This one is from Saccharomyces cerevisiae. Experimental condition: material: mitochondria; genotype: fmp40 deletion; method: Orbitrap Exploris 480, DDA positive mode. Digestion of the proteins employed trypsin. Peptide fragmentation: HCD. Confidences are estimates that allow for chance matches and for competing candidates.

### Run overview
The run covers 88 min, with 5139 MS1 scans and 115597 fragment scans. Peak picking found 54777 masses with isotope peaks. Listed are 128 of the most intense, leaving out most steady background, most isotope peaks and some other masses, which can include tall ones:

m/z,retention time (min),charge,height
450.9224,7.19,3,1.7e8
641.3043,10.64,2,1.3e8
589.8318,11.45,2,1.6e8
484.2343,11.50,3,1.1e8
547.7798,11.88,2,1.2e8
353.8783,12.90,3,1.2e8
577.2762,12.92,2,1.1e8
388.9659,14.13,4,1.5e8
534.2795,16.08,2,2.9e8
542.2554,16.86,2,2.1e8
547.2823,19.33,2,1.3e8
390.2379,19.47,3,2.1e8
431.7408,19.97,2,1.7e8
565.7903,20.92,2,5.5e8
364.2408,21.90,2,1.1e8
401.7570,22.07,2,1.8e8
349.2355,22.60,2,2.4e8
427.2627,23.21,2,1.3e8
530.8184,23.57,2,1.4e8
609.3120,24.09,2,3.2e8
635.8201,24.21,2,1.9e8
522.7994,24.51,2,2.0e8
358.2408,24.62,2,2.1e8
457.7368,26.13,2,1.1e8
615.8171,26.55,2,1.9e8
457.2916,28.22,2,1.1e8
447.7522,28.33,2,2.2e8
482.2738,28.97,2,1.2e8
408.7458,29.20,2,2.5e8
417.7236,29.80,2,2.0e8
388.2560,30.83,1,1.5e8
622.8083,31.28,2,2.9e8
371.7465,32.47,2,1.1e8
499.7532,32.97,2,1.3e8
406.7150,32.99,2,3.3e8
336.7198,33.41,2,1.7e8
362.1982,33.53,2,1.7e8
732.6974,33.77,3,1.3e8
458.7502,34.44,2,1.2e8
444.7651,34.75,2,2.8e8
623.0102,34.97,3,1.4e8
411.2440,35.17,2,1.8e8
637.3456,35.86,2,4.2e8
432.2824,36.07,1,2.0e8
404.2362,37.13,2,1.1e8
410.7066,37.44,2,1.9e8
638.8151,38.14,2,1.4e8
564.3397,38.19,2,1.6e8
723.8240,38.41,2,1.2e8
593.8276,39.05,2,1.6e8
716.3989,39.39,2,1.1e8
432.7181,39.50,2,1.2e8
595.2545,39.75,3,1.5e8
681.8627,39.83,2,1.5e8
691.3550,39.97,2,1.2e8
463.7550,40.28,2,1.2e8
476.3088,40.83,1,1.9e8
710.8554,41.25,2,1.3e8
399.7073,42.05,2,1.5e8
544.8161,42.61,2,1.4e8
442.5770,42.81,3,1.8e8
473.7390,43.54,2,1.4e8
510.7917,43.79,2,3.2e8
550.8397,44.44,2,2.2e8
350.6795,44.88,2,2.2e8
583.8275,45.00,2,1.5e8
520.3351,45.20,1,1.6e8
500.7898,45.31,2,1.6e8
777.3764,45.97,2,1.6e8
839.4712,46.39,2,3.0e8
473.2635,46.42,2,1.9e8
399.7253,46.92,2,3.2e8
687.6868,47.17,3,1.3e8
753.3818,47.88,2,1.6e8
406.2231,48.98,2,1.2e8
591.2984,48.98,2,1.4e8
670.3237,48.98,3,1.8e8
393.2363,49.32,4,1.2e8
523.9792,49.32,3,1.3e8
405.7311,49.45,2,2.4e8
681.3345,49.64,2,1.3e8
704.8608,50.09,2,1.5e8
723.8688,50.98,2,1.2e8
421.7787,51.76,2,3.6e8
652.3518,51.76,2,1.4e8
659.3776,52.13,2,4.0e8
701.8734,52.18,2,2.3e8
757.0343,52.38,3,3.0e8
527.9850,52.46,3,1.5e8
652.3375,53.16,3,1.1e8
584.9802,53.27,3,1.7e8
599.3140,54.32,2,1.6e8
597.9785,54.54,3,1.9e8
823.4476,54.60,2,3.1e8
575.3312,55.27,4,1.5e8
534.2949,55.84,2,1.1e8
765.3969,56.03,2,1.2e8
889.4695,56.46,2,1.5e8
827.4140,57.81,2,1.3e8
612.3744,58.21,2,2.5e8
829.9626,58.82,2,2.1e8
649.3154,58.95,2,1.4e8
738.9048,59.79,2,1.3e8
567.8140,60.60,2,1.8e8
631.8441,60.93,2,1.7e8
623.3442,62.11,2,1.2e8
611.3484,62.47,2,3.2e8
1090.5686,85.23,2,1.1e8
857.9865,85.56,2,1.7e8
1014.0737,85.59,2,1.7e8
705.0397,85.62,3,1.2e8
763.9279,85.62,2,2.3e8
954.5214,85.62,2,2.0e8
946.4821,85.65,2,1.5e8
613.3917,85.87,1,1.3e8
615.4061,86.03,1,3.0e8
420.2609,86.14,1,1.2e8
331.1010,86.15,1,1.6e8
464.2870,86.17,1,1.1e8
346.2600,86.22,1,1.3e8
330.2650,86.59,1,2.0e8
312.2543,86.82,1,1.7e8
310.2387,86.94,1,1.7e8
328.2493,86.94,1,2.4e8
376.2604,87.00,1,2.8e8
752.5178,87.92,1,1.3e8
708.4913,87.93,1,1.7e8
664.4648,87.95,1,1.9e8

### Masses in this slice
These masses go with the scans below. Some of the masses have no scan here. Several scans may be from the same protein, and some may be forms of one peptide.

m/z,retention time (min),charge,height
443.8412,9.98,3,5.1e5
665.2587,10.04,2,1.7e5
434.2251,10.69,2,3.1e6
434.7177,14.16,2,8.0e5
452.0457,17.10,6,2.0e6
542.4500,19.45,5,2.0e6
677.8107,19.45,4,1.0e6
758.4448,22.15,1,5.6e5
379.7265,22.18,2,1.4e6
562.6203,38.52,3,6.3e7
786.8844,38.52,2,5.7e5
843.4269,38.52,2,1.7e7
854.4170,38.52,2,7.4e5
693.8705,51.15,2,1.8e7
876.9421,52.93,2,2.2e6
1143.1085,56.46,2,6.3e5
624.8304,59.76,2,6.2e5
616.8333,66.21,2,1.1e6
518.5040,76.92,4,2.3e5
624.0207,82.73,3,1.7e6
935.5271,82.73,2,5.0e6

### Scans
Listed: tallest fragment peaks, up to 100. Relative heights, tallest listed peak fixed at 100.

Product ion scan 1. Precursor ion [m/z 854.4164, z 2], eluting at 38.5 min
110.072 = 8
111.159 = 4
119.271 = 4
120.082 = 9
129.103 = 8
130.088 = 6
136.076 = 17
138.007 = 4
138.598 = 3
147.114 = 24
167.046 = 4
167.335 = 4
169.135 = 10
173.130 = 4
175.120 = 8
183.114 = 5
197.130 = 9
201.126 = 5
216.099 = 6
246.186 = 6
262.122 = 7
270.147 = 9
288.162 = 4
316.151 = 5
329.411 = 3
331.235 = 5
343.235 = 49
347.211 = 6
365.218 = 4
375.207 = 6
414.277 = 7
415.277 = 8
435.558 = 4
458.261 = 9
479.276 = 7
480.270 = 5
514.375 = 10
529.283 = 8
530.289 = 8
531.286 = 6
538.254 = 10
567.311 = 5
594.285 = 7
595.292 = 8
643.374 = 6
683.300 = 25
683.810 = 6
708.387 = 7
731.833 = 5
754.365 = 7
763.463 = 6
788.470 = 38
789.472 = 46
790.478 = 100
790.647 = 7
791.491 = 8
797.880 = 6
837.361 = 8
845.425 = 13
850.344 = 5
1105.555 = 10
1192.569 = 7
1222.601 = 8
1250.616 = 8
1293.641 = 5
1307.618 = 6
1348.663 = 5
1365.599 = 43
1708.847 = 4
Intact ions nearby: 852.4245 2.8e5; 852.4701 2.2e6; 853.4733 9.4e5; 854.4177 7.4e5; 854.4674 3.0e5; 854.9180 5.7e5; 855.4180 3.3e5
Putative IDs:
1. LSSLDSPDYLHDPVK, carrying a sodium ion in place of a proton (+21.982 Da) at an undetermined site	probable
Peak assignments: {"y_1": 147.114, "y_2": 246.186, "y_3": 343.235, "y_4": 458.261, "y_9": 1105.555, "y_10": 1192.569, "y_11": 1307.618, "y_13 2+": 754.365, "y_14 2+": 797.880, "b_2": 201.126, "b_3": 288.162, "b_8": 837.361, "b_12": 1365.599, "b_12 2+": 683.300, "b_13 2+": 731.833, "y_1-H2O": 129.103, "y_1-NH3": 130.088, "b_2-H2O": 183.114, "b_3-H2O": 270.147, "a_2": 173.130, "p-H2O 2+": 845.425, "int(SLD)": 316.151, "immonium H": 110.072, "immonium Y": 136.076}

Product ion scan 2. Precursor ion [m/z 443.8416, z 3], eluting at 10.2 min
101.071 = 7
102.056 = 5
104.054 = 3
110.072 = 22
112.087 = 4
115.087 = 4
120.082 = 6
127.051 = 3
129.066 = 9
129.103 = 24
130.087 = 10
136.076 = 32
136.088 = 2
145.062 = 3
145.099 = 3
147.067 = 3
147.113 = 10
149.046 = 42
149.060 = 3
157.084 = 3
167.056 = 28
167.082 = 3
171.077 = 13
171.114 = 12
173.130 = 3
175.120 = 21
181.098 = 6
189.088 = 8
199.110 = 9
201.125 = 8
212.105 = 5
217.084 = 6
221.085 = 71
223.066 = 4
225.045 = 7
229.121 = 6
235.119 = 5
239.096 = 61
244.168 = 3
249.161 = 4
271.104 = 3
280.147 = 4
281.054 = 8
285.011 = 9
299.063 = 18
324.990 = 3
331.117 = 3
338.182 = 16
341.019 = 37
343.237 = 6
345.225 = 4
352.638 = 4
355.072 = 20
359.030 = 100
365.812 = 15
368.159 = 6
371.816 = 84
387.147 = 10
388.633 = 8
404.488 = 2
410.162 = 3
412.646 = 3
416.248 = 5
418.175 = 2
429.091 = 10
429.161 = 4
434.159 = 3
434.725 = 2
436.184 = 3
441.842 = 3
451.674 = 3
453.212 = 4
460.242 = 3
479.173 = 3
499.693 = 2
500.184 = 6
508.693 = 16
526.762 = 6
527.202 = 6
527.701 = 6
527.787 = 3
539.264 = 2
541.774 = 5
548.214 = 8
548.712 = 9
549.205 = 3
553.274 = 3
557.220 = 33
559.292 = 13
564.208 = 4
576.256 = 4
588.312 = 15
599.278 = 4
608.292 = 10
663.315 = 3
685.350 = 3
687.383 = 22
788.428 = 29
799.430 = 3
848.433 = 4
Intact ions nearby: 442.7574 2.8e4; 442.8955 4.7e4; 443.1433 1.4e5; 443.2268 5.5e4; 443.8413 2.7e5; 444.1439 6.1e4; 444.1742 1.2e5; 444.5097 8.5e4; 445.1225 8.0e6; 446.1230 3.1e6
Putative IDs:
1. TDPNEPANDYR and a calcium ion in place of two protons (+37.947 Da), position not fixed by the fragments	probable
Peak assignments: {"y_1": 175.120, "y_2": 338.182, "y_6 2+": 387.147, "y_7 2+": 451.674, "y_8 2+": 508.693, "y_9 3+": 371.816, "b_2": 217.084, "b_5": 557.220, "y_8-H2O 2+": 499.693, "y_8-NH3 2+": 500.184, "y_9-H2O 2+": 548.214, "y_9-NH3 2+": 548.712, "b_4-H2O": 410.162, "a_2": 189.088, "immonium E": 102.056, "immonium R-NH3": 112.087, "immonium Y": 136.076}

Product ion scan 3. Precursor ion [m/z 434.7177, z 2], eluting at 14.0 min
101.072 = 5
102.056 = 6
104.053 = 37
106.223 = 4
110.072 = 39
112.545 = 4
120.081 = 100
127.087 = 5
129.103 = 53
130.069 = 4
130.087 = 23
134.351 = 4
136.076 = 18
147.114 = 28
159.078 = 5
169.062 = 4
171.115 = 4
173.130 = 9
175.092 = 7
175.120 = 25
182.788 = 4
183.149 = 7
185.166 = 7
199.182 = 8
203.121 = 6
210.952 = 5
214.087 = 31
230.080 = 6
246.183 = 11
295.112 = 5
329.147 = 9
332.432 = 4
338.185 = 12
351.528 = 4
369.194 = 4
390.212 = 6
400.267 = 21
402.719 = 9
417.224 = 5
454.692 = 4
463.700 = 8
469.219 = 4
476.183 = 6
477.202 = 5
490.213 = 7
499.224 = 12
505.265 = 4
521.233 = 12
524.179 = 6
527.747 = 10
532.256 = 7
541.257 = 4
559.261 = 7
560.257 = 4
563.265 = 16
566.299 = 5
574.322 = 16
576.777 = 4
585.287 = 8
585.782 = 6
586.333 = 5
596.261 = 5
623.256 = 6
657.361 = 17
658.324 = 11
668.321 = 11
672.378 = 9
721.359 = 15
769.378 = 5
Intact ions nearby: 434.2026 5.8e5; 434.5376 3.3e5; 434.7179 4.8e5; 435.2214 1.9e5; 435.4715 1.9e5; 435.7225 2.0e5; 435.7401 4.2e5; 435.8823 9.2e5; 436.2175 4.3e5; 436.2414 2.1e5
Putative IDs:
1. FM[+15.9949]NN[+0.9840]VVK	uncertain
2. FM[+15.9949]N[+0.9840]NVVK	uncertain
Too few site-determining ions to place the modification firmly.
Peak assignments, taking the likeliest candidate: {"y_1": 147.114, "y_2": 246.183, "y_5": 574.322, "y_6": 721.359, "b_2": 295.112, "b_4": 524.179, "b_5": 623.256, "y_1-H2O": 129.103, "y_1-NH3": 130.087, "y_6-CH4SO": 657.361, "b_6-CH4SO": 658.324, "p-CH4SO 2+": 402.719, "int(NN[+0.9840]V)": 329.147, "int(M[+15.9949]NN[+0.9840]V)": 476.183, "immonium M": 104.053, "immonium F": 120.081}

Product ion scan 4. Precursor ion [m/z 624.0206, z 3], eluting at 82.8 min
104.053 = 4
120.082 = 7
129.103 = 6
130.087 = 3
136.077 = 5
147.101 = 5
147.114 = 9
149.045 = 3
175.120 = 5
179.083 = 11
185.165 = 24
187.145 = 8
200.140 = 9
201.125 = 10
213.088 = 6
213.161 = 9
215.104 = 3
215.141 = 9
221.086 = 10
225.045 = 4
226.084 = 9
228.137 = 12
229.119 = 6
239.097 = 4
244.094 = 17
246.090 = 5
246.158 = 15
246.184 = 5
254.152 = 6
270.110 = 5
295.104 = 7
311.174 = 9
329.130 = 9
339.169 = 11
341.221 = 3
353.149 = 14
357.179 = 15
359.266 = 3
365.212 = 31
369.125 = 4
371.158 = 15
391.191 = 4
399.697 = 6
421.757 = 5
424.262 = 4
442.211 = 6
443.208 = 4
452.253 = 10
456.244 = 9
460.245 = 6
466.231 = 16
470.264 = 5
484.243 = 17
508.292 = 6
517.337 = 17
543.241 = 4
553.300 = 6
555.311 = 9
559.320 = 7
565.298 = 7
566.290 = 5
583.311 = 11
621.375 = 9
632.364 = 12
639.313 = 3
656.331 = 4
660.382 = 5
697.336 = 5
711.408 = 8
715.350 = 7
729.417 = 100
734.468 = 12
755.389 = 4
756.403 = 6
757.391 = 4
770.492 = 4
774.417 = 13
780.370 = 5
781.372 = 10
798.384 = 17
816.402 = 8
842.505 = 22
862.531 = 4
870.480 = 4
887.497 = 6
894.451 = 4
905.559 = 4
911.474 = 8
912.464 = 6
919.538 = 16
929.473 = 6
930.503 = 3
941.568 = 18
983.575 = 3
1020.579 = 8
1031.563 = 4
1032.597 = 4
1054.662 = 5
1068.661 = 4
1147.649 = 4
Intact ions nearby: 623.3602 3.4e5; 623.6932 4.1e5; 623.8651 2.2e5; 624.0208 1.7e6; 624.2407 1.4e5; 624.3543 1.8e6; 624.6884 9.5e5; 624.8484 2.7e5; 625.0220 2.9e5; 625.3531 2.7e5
Putative IDs:
1. ENIINMTIVLPDGTIVK	secure
Peak assignments: {"y_1": 147.114, "y_2": 246.184, "y_3": 359.266, "y_5": 517.337, "y_6": 632.364, "y_7": 729.417, "y_7 2+": 365.212, "y_8": 842.505, "y_8 2+": 421.757, "y_9": 941.568, "y_10": 1054.662, "b_2": 244.094, "b_3": 357.179, "b_4": 470.264, "b_6": 715.350, "b_7": 816.402, "b_8": 929.473, "y_1-H2O": 129.103, "y_1-NH3": 130.087, "y_7-H2O": 711.408, "b_2-H2O": 226.084, "b_3-H2O": 339.169, "b_4-H2O": 452.253, "b_5-H2O": 566.290, "b_6-H2O": 697.336, "b_7-H2O": 798.384, "b_8-H2O": 911.474, "b_8-NH3": 912.464, "int(IV-CO)": 185.165, "int(TI-CO)": 187.145, "int(NI-CO)": 200.140, "int(PD)": 213.088, "int(IV)": 213.161, "int(TI)": 215.141, "int(NI)": 228.137, "int(NM)": 246.090, "int(PDG)": 270.110, "int(NII)": 341.221, "int(PDGT)": 371.158, "int(PDGTI)": 484.243, "int(PDGTIV)": 583.311, "immonium M": 104.053}

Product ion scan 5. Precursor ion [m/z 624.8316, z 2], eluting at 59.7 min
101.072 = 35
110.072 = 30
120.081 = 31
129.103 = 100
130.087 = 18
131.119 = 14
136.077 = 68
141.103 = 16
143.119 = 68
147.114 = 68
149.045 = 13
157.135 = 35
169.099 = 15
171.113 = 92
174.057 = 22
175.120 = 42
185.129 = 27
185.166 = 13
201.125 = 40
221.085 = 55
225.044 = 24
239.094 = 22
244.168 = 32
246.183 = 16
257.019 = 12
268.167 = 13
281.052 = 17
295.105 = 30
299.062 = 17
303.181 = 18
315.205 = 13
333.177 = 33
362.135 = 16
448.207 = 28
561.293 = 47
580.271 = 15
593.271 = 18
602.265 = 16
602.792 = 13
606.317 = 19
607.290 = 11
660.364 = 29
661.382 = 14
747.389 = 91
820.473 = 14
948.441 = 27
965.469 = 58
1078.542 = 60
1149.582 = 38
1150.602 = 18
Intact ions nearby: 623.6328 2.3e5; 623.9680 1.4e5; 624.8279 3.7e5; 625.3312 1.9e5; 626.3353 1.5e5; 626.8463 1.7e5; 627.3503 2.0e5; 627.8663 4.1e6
Putative IDs:
1. VALW[+31.9898]SVLDADK	probable
Peak assignments: {"y_1": 147.114, "y_3": 333.177, "y_4": 448.207, "y_5": 561.293, "y_6": 660.364, "y_7": 747.389, "y_8": 965.469, "y_9": 1078.542, "y_10": 1149.582, "b_2": 171.113, "y_1-H2O": 129.103, "y_1-NH3": 130.087, "y_8-NH3": 948.441, "a_2": 143.119, "int(AL-CO)": 157.135, "int(AL)": 185.129}

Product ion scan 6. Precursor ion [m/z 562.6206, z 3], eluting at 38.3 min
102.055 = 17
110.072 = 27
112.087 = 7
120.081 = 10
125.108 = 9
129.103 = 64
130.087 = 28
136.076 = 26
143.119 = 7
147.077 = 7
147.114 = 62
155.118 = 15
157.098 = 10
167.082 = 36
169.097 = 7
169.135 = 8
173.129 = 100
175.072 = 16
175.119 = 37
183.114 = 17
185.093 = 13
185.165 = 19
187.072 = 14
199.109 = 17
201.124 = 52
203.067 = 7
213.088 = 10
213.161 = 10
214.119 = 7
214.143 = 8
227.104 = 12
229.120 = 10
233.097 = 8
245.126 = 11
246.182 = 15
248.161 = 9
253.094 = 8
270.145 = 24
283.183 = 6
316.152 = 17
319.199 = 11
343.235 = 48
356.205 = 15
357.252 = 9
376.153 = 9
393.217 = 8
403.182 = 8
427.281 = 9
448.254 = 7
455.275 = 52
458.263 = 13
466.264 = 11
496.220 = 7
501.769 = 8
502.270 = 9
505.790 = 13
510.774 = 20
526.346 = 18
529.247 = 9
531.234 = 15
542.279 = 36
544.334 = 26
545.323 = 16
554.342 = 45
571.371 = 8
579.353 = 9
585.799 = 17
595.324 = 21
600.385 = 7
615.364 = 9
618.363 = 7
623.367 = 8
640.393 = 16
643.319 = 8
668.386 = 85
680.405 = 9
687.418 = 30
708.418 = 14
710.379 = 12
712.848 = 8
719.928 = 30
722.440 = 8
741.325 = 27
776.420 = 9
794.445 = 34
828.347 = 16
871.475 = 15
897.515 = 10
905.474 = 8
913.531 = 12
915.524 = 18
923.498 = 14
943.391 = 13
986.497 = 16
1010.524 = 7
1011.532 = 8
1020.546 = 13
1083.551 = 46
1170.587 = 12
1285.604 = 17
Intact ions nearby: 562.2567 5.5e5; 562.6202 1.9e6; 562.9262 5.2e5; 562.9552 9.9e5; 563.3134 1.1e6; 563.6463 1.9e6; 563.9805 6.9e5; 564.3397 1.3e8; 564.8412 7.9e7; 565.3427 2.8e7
Against scan 1, the neutral mass is about 21.98 Da lighter. Recurring here: that scan's b_2, y_1, y_2, y_3 and y_4. Shifted by that mass: scan 1's y_10 to 1170.587.
Putative IDs:
1. LSSLDSPDYLHDPVK	secure
Peak assignments: {"y_1": 147.114, "y_2": 246.182, "y_3": 343.235, "y_4": 458.263, "y_5": 595.324, "y_7": 871.475, "y_8": 986.497, "y_9": 1083.551, "y_9 2+": 542.279, "y_10": 1170.587, "y_10 2+": 585.799, "y_11": 1285.604, "b_2": 201.124, "y_1-H2O": 129.103, "y_1-NH3": 130.087, "b_2-H2O": 183.114, "b_3-H2O": 270.145, "a_2": 173.129, "int(SLD)": 316.152, "int(PDY)": 376.153, "int(SSLD)": 403.182, "int(DYLH)": 529.247, "int(PDYLHD)": 741.325, "immonium H": 110.072, "immonium Y": 136.076}

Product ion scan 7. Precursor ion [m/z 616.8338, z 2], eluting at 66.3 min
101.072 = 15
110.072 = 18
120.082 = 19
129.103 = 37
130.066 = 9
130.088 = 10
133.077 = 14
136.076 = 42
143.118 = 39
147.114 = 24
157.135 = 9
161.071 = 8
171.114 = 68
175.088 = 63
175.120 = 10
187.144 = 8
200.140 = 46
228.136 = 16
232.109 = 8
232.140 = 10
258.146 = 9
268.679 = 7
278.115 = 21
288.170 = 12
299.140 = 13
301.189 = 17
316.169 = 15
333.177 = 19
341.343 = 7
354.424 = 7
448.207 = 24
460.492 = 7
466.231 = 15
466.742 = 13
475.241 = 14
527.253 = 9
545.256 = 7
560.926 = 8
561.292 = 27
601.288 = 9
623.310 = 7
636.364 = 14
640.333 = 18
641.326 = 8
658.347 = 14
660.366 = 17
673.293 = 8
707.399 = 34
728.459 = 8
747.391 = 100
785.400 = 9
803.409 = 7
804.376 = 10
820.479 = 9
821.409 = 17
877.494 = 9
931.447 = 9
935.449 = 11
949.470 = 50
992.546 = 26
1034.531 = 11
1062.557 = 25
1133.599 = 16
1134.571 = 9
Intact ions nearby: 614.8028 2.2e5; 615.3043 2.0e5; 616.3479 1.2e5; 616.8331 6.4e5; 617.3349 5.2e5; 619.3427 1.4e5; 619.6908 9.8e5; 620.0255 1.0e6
Compared with scan 5, this peptide measures about 16.00 Da lighter. The peaks in common include scan 5's b_2, y_1, y_3, y_4, y_5, y_6 and y_7. Shifted by that mass: scan 5's y_8 to 949.470, y_9 to 1062.557, y_10 to 1133.599.
Putative IDs:
1. VALW[+15.9949]SVLDADK	probable
Peak assignments: {"y_1": 147.114, "y_3": 333.177, "y_4": 448.207, "y_5": 561.292, "y_6": 660.366, "y_7": 747.391, "y_8": 949.470, "y_8 2+": 475.241, "y_9": 1062.557, "y_10": 1133.599, "b_2": 171.114, "y_1-H2O": 129.103, "y_1-NH3": 130.088, "y_8-H2O": 931.447, "y_8-H2O 2+": 466.231, "a_2": 143.118}

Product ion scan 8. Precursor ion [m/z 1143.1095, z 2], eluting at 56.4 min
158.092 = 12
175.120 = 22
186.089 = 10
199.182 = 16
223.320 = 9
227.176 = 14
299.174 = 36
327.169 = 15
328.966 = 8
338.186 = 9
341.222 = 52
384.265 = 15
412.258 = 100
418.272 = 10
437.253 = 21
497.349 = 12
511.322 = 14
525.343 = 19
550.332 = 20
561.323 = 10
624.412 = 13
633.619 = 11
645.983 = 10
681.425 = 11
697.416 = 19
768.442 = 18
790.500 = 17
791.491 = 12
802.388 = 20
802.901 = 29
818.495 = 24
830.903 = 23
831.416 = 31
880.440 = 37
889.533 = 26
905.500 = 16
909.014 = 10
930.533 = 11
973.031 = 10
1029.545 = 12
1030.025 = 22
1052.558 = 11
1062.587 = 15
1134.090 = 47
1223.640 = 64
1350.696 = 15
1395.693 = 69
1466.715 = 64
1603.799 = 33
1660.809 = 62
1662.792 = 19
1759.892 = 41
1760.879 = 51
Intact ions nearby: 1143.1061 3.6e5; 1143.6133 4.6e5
Putative IDs:
1. LINAIVGHAGDGNFHAFIVYR selected as M+1	secure
Peak assignments: {"y_1": 175.120, "y_2": 338.186, "y_3": 437.253, "y_4": 550.332, "y_5": 697.416, "y_6": 768.442, "y_7": 905.500, "y_8": 1052.558, "y_10": 1223.640, "y_12": 1395.693, "y_13": 1466.715, "y_14": 1603.799, "y_14 2+": 802.388, "y_15": 1660.809, "y_15 2+": 830.903, "y_16": 1759.892, "y_16 2+": 880.440, "y_19 2+": 1029.545, "b_2": 227.176, "b_3": 341.222, "b_4": 412.258, "b_5": 525.343, "b_6": 624.412, "b_7": 681.425, "b_8": 818.495, "b_9": 889.533, "y_1-NH3": 158.092, "a_2": 199.182, "a_4": 384.265, "a_5": 497.349, "a_8": 790.500, "p-NH3 2+": 1134.090, "int(NA)": 186.089, "int(INA)": 299.174}

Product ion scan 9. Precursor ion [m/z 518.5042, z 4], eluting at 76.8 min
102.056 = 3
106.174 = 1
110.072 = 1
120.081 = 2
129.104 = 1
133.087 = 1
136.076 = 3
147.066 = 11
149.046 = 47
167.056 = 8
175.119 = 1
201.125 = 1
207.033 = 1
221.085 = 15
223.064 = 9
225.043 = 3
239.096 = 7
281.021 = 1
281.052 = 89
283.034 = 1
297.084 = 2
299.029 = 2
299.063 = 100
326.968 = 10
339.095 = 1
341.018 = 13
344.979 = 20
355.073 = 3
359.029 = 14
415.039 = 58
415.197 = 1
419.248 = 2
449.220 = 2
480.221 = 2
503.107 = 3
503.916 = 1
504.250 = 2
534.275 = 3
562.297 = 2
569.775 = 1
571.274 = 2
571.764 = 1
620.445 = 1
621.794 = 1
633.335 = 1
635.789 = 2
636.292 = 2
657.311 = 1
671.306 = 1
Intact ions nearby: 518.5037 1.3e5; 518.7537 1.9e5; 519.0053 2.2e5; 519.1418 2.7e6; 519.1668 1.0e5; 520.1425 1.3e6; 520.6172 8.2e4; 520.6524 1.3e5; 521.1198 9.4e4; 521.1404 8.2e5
Putative IDs:
1. REYLLEELGEAPVDLMR with a calcium ion in place of two protons (+37.947 Da) (unlocalised)	uncertain
Peak assignments: {"y_1": 175.119, "y_3": 419.248, "y_4": 534.275, "y_5": 633.335, "b_3": 449.220, "b_4": 562.297, "b_9 2+": 571.274, "b_10 2+": 635.789, "b_11 2+": 671.306, "immonium E": 102.056, "immonium Y": 136.076, "b_10 2+ isotope": 636.292}

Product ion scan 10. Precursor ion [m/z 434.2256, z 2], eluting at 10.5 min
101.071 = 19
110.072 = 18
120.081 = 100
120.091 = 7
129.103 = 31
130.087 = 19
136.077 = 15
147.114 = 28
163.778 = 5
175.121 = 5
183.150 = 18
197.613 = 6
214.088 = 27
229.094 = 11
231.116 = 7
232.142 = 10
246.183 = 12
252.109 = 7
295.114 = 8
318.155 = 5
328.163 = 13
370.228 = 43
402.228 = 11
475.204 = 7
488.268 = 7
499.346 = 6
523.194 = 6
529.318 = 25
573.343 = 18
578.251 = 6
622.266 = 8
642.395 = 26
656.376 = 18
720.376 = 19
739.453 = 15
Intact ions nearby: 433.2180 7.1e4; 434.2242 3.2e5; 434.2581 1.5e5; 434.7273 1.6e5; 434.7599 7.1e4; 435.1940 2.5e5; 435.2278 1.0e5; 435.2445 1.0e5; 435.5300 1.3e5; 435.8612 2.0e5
Putative IDs:
1. FM[+15.9949]NNVVK	secure
Peak assignments: {"y_1": 147.114, "y_2": 246.183, "y_5": 573.343, "y_6": 720.376, "b_2": 295.114, "b_4": 523.194, "b_5": 622.266, "y_1-H2O": 129.103, "y_1-NH3": 130.087, "y_6-CH4SO": 656.376, "b_2-CH4SO": 231.116, "p-CH4SO 2+": 402.228, "int(NNV)": 328.163, "immonium F": 120.081}

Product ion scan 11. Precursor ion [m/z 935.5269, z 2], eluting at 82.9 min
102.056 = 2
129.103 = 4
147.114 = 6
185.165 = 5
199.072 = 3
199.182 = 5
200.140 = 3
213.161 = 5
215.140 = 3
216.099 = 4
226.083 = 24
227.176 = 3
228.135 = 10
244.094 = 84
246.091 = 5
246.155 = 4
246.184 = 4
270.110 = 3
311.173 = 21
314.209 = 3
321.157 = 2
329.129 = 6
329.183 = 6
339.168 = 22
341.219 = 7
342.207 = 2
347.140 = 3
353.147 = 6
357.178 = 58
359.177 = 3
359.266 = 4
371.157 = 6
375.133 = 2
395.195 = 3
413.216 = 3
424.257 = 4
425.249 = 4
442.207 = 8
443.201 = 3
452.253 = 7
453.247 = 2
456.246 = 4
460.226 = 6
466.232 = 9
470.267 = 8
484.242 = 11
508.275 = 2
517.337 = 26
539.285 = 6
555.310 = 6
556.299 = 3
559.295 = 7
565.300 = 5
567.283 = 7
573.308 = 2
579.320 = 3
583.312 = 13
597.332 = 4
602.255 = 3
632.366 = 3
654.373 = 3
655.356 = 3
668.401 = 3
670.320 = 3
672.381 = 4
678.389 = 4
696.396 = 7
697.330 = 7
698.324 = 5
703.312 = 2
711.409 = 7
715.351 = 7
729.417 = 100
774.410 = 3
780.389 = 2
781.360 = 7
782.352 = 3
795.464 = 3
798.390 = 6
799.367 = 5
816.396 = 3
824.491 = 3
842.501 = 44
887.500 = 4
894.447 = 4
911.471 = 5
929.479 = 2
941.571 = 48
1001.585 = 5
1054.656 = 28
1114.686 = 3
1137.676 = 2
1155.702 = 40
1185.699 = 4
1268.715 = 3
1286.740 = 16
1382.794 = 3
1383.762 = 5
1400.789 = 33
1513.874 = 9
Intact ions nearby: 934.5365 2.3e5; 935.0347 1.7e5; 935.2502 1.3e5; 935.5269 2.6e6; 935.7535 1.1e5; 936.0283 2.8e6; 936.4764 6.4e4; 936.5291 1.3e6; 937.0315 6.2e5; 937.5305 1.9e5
The same neutral mass as scan 4, in a different charge state and at about the same time. Recurring here: that scan's y_2, y_3, y_5, y_6, y_7, y_8, y_9 and y_10.
Putative IDs:
1. ENIINMTIVLPDGTIVK	secure
Peak assignments: {"y_1": 147.114, "y_2": 246.184, "y_3": 359.266, "y_5": 517.337, "y_6": 632.366, "y_7": 729.417, "y_8": 842.501, "y_9": 941.571, "y_10": 1054.656, "y_11": 1155.702, "y_12": 1286.740, "y_13": 1400.789, "y_14": 1513.874, "b_2": 244.094, "b_3": 357.178, "b_4": 470.267, "b_6": 715.351, "b_7": 816.396, "b_8": 929.479, "y_1-H2O": 129.103, "y_7-H2O": 711.409, "y_8-H2O": 824.491, "y_13-NH3": 1383.762, "b_2-H2O": 226.083, "b_3-H2O": 339.168, "b_4-H2O": 452.253, "b_5-NH3": 567.283, "b_6-NH3": 698.324, "b_7-H2O": 798.390, "b_7-NH3": 799.367, "b_8-H2O": 911.471, "a_1": 102.056, "a_2": 216.099, "a_3": 329.183, "int(IV-CO)": 185.165, "int(II-CO)": 199.182, "int(NI-CO)": 200.140, "int(IV)": 213.161, "int(TI)": 215.140, "int(II)": 227.176, "int(NI)": 228.135, "int(NM)": 246.091, "int(PDG)": 270.110, "int(TIV)": 314.209, "int(NMT-H2O)": 329.129, "int(NII)": 341.219, "int(NMT)": 347.140, "int(INM)": 359.177, "int(PDGT)": 371.157, "int(INMT)": 460.226, "int(PDGTI)": 484.242, "int(PDGTIV)": 583.312}

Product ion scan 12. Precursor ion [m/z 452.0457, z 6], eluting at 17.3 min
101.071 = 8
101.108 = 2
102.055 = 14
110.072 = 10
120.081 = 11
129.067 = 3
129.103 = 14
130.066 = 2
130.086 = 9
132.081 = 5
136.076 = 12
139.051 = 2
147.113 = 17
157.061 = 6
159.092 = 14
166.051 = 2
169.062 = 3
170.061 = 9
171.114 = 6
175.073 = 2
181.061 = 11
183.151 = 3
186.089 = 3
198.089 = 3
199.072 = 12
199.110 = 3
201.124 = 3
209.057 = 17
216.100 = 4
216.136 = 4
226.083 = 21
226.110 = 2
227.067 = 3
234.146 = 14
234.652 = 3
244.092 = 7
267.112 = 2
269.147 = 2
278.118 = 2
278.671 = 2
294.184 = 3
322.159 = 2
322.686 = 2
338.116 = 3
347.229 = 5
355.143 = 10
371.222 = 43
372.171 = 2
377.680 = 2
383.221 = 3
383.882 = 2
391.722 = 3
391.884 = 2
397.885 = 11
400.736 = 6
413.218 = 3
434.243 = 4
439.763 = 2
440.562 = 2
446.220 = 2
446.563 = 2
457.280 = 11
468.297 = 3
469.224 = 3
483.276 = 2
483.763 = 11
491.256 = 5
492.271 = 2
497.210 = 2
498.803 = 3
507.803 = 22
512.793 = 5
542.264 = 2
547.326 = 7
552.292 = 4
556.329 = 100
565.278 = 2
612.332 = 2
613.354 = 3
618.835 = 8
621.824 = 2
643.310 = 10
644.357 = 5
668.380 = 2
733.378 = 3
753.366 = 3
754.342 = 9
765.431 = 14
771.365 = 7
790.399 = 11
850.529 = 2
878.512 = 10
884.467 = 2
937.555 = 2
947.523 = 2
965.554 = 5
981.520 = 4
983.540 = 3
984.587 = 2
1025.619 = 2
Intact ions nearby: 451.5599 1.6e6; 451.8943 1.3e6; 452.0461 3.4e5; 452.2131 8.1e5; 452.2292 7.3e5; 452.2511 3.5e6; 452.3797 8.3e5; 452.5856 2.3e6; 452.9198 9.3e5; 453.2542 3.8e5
Putative IDs:
1. SDLDAHSDTYFNTHHPSPEQRPR	uncertain
Peak assignments: {"y_4": 556.329, "y_4 2+": 278.671, "y_6 2+": 391.722, "y_8 2+": 483.763, "y_9 2+": 552.292, "a_2": 175.073, "immonium Q": 101.071, "immonium E": 102.055, "immonium H": 110.072, "immonium F": 120.081, "immonium Y": 136.076}

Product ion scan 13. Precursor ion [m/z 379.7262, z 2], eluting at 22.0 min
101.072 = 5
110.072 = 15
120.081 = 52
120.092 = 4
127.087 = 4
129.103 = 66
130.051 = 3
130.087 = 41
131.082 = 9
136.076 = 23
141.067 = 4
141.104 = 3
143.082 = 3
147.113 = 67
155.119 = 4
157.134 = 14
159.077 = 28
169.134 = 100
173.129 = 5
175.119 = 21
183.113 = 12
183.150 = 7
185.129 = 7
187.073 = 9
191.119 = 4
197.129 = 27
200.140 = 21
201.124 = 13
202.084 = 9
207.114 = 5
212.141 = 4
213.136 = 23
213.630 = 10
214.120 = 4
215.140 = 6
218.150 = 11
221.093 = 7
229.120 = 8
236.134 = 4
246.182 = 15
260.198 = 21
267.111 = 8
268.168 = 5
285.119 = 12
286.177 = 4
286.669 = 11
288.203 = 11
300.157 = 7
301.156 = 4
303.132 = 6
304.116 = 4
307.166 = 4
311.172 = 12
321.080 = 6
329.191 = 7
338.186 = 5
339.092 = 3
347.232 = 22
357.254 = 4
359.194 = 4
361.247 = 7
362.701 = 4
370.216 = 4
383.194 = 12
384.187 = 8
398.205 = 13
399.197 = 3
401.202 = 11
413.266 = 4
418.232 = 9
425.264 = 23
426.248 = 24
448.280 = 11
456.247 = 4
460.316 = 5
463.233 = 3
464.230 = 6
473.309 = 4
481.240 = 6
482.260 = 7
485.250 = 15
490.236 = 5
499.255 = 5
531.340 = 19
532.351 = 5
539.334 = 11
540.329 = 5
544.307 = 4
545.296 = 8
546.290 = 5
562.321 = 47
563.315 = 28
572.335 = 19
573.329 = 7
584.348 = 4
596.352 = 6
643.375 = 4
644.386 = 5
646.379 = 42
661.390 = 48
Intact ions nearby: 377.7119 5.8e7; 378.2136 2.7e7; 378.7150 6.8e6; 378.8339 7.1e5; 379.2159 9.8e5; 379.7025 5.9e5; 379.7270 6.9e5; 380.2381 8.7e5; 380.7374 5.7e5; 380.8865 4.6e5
Putative IDs:
1. PVNSTLK	secure
Peak assignments: {"y_1": 147.113, "y_2": 260.198, "y_3": 361.247, "y_4": 448.280, "y_5": 562.321, "y_6": 661.390, "b_2": 197.129, "b_3": 311.172, "b_4": 398.205, "b_5": 499.255, "y_1-H2O": 129.103, "y_1-NH3": 130.087, "y_5-H2O": 544.307, "y_5-NH3": 545.296, "y_6-H2O": 643.375, "b_5-H2O": 481.240, "a_2": 169.134, "int(NST-H2O)": 285.119, "int(NST)": 303.132}

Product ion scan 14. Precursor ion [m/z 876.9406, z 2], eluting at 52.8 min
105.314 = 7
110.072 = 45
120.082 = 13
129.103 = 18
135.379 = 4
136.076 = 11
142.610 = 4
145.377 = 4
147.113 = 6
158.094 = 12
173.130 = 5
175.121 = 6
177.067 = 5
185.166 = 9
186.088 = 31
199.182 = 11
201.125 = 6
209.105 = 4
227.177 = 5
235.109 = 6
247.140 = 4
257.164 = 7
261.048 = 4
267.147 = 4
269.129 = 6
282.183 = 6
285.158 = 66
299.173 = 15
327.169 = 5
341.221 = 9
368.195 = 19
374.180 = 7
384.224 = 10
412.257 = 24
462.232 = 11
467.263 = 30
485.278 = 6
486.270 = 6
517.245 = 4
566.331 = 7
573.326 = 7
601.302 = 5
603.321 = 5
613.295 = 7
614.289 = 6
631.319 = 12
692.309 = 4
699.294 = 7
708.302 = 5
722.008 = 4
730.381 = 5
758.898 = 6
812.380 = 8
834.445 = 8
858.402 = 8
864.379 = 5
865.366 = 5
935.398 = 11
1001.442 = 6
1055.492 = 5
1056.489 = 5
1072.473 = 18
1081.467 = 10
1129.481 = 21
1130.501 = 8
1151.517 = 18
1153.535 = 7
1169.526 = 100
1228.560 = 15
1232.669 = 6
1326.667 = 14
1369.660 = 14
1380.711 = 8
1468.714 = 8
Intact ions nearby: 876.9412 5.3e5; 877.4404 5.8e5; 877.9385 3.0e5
Putative IDs:
1. LINAIVGHAGDGNFHAF	probable
Peak assignments: {"y_3": 374.180, "y_6": 692.309, "y_8": 864.379, "y_9": 935.398, "y_10": 1072.473, "y_11": 1129.481, "y_12": 1228.560, "b_2": 227.177, "b_3": 341.221, "b_4": 412.257, "b_13": 1232.669, "b_15 2+": 758.898, "a_2": 199.182, "int(INA)": 299.173, "immonium H": 110.072, "immonium F": 120.082}

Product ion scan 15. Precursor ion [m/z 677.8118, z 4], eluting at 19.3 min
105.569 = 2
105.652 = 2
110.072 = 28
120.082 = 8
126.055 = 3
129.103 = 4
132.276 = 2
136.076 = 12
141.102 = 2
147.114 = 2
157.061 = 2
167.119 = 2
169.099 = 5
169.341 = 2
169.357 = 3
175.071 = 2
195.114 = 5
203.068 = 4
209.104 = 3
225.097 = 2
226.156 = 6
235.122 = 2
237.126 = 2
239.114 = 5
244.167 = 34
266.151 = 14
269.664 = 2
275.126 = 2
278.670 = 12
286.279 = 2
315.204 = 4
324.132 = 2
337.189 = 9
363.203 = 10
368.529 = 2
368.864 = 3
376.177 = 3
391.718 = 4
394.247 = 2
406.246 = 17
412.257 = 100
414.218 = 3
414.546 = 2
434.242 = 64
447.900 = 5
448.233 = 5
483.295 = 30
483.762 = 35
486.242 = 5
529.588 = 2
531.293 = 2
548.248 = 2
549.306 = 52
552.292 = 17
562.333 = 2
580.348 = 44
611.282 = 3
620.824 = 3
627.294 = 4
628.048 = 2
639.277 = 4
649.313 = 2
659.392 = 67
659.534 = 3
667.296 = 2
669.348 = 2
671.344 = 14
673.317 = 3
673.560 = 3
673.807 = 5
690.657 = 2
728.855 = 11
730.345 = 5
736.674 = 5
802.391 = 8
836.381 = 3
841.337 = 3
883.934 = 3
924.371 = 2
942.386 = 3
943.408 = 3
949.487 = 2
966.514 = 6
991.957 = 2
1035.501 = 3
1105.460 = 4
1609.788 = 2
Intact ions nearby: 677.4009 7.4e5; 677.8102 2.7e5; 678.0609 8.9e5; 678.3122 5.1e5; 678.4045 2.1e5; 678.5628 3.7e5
Putative IDs:
1. SDLDAHSDTYFN[+0.9840]THHPSPEQRPR	secure
Peak assignments: {"y_4 2+": 278.670, "y_6 2+": 391.718, "y_8": 966.514, "y_8 2+": 483.762, "y_9 2+": 552.292, "y_9 3+": 368.529, "y_10 2+": 620.824, "y_10 3+": 414.218, "y_11 2+": 671.344, "y_11 3+": 447.900, "y_12 2+": 728.855, "y_12 3+": 486.242, "y_13 2+": 802.391, "y_14 2+": 883.934, "y_16 2+": 991.957, "y_17 3+": 690.657, "y_21 4+": 627.294, "b_2": 203.068, "b_6": 639.277, "b_8": 841.337, "b_9": 942.386, "b_10": 1105.460, "y_8-NH3": 949.487, "b_9-H2O": 924.371, "a_2": 175.071, "a_6": 611.282, "p-H2O 4+": 673.317, "p-NH3 4+": 673.560, "int(DAH)": 324.132, "int(THH)": 376.177, "immonium H": 110.072, "immonium F": 120.082, "immonium Y": 136.076, "y_11 3+ isotope": 448.233, "p-NH3 4+ isotope": 673.807}

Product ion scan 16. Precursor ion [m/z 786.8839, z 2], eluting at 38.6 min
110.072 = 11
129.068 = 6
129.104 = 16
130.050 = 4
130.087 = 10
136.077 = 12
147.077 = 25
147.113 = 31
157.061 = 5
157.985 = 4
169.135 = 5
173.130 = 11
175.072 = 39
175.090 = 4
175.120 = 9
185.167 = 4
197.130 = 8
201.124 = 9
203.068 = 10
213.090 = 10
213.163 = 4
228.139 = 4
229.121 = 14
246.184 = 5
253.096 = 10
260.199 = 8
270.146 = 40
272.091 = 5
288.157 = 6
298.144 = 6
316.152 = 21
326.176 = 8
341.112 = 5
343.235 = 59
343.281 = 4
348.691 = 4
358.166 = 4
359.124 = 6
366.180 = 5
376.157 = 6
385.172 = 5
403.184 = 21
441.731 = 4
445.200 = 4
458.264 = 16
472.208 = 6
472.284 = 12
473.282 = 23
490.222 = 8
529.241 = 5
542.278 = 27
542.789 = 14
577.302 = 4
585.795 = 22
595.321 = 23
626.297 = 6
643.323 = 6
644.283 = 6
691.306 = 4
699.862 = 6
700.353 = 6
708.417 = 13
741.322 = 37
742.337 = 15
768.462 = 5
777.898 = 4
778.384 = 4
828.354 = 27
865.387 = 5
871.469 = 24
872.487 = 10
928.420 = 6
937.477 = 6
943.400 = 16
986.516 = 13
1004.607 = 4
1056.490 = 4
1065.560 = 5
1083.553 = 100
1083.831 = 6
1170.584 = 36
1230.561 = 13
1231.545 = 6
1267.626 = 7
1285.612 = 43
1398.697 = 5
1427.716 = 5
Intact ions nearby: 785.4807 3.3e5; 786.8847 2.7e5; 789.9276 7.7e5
Against scan 6, the neutral mass is about 113.09 Da lighter. The two peak together, so the shorter may have broken off the longer in the ion source. Shared peaks include that scan's y_4, y_5, y_7, y_9, y_9 2+, y_10, y_10 2+ and y_11.
Putative IDs:
1. SSLDSPDYLHDPVK	secure
Peak assignments: {"y_1": 147.113, "y_2": 246.184, "y_3": 343.235, "y_4": 458.264, "y_5": 595.321, "y_7": 871.469, "y_9": 1083.553, "y_9 2+": 542.278, "y_10": 1170.584, "y_10 2+": 585.795, "y_11": 1285.612, "y_12": 1398.697, "b_2": 175.072, "b_3": 288.157, "b_4": 403.184, "b_5": 490.222, "y_1-H2O": 129.104, "y_1-NH3": 130.087, "b_2-H2O": 157.061, "b_3-H2O": 270.146, "b_4-H2O": 385.172, "b_5-H2O": 472.208, "a_2": 147.077, "int(PV-CO)": 169.135, "int(SL-CO)": 173.130, "int(PV)": 197.130, "int(SL)": 201.124, "int(DS)": 203.068, "int(PD)": 213.090, "int(LD)": 229.121, "int(HD)": 253.096, "int(SLD)": 316.152, "int(LHD)": 366.180, "int(DYLH)": 529.241, "int(PDYLH)": 626.297, "int(PDYLHD)": 741.322, "immonium H": 110.072, "immonium Y": 136.077}

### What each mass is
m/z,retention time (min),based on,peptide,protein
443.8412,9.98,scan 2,"TDPNEPANDYR and a calcium ion in place of two protons (+37.947 Da), position not fixed by the fragments",DLD1
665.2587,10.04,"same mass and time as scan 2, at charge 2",TDPNEPANDYR + a calcium ion in place of two protons (+37.947 Da) (site open),DLD1
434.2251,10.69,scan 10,FM[+15.9949]NNVVK,DLD1
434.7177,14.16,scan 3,FM[+15.9949]NN[+0.9840]VVK (site uncertain),DLD1
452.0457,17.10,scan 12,SDLDAHSDTYFNTHHPSPEQRPR (uncertain),"DLD1, if the peptide is right"
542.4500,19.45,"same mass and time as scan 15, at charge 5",SDLDAHSDTYFN[+0.9840]THHPSPEQRPR,DLD1
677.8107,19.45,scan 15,SDLDAHSDTYFN[+0.9840]THHPSPEQRPR,DLD1
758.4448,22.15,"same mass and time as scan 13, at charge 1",PVNSTLK,DLD1
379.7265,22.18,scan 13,PVNSTLK,DLD1
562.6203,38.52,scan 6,LSSLDSPDYLHDPVK,DLD1
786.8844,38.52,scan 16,SSLDSPDYLHDPVK,DLD1
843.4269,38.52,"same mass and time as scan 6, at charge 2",LSSLDSPDYLHDPVK,DLD1
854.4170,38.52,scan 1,"LSSLDSPDYLHDPVK, carrying a sodium ion in place of a proton (+21.982 Da) at an undetermined site",DLD1
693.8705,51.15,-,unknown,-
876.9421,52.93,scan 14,LINAIVGHAGDGNFHAF,DLD1
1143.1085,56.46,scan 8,LINAIVGHAGDGNFHAFIVYR selected as M+1,DLD1
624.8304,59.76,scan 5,VALW[+31.9898]SVLDADK,DLD1
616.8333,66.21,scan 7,VALW[+15.9949]SVLDADK,DLD1
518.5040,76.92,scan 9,REYLLEELGEAPVDLMR with a calcium ion in place of two protons (+37.947 Da); the site is not settled (only a guess),"DLD1, if the peptide is right"
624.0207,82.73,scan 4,ENIINMTIVLPDGTIVK,DLD1
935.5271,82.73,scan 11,ENIINMTIVLPDGTIVK,DLD1

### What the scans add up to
- Scans 1, 2, 3, 4, 5, 6, 7, 8, 10, 11, 13, 14, 15 and 16: 10 peptides of D-lactate dehydrogenase [cytochrome] 1, mitochondrial (DLD1, P32891). These scans cover residues 85-106, 130-152, 206-212, 273-289, 438-448, 484-504 and 577-587 of its 587 residues. Scans 9 and 12 may belong here too.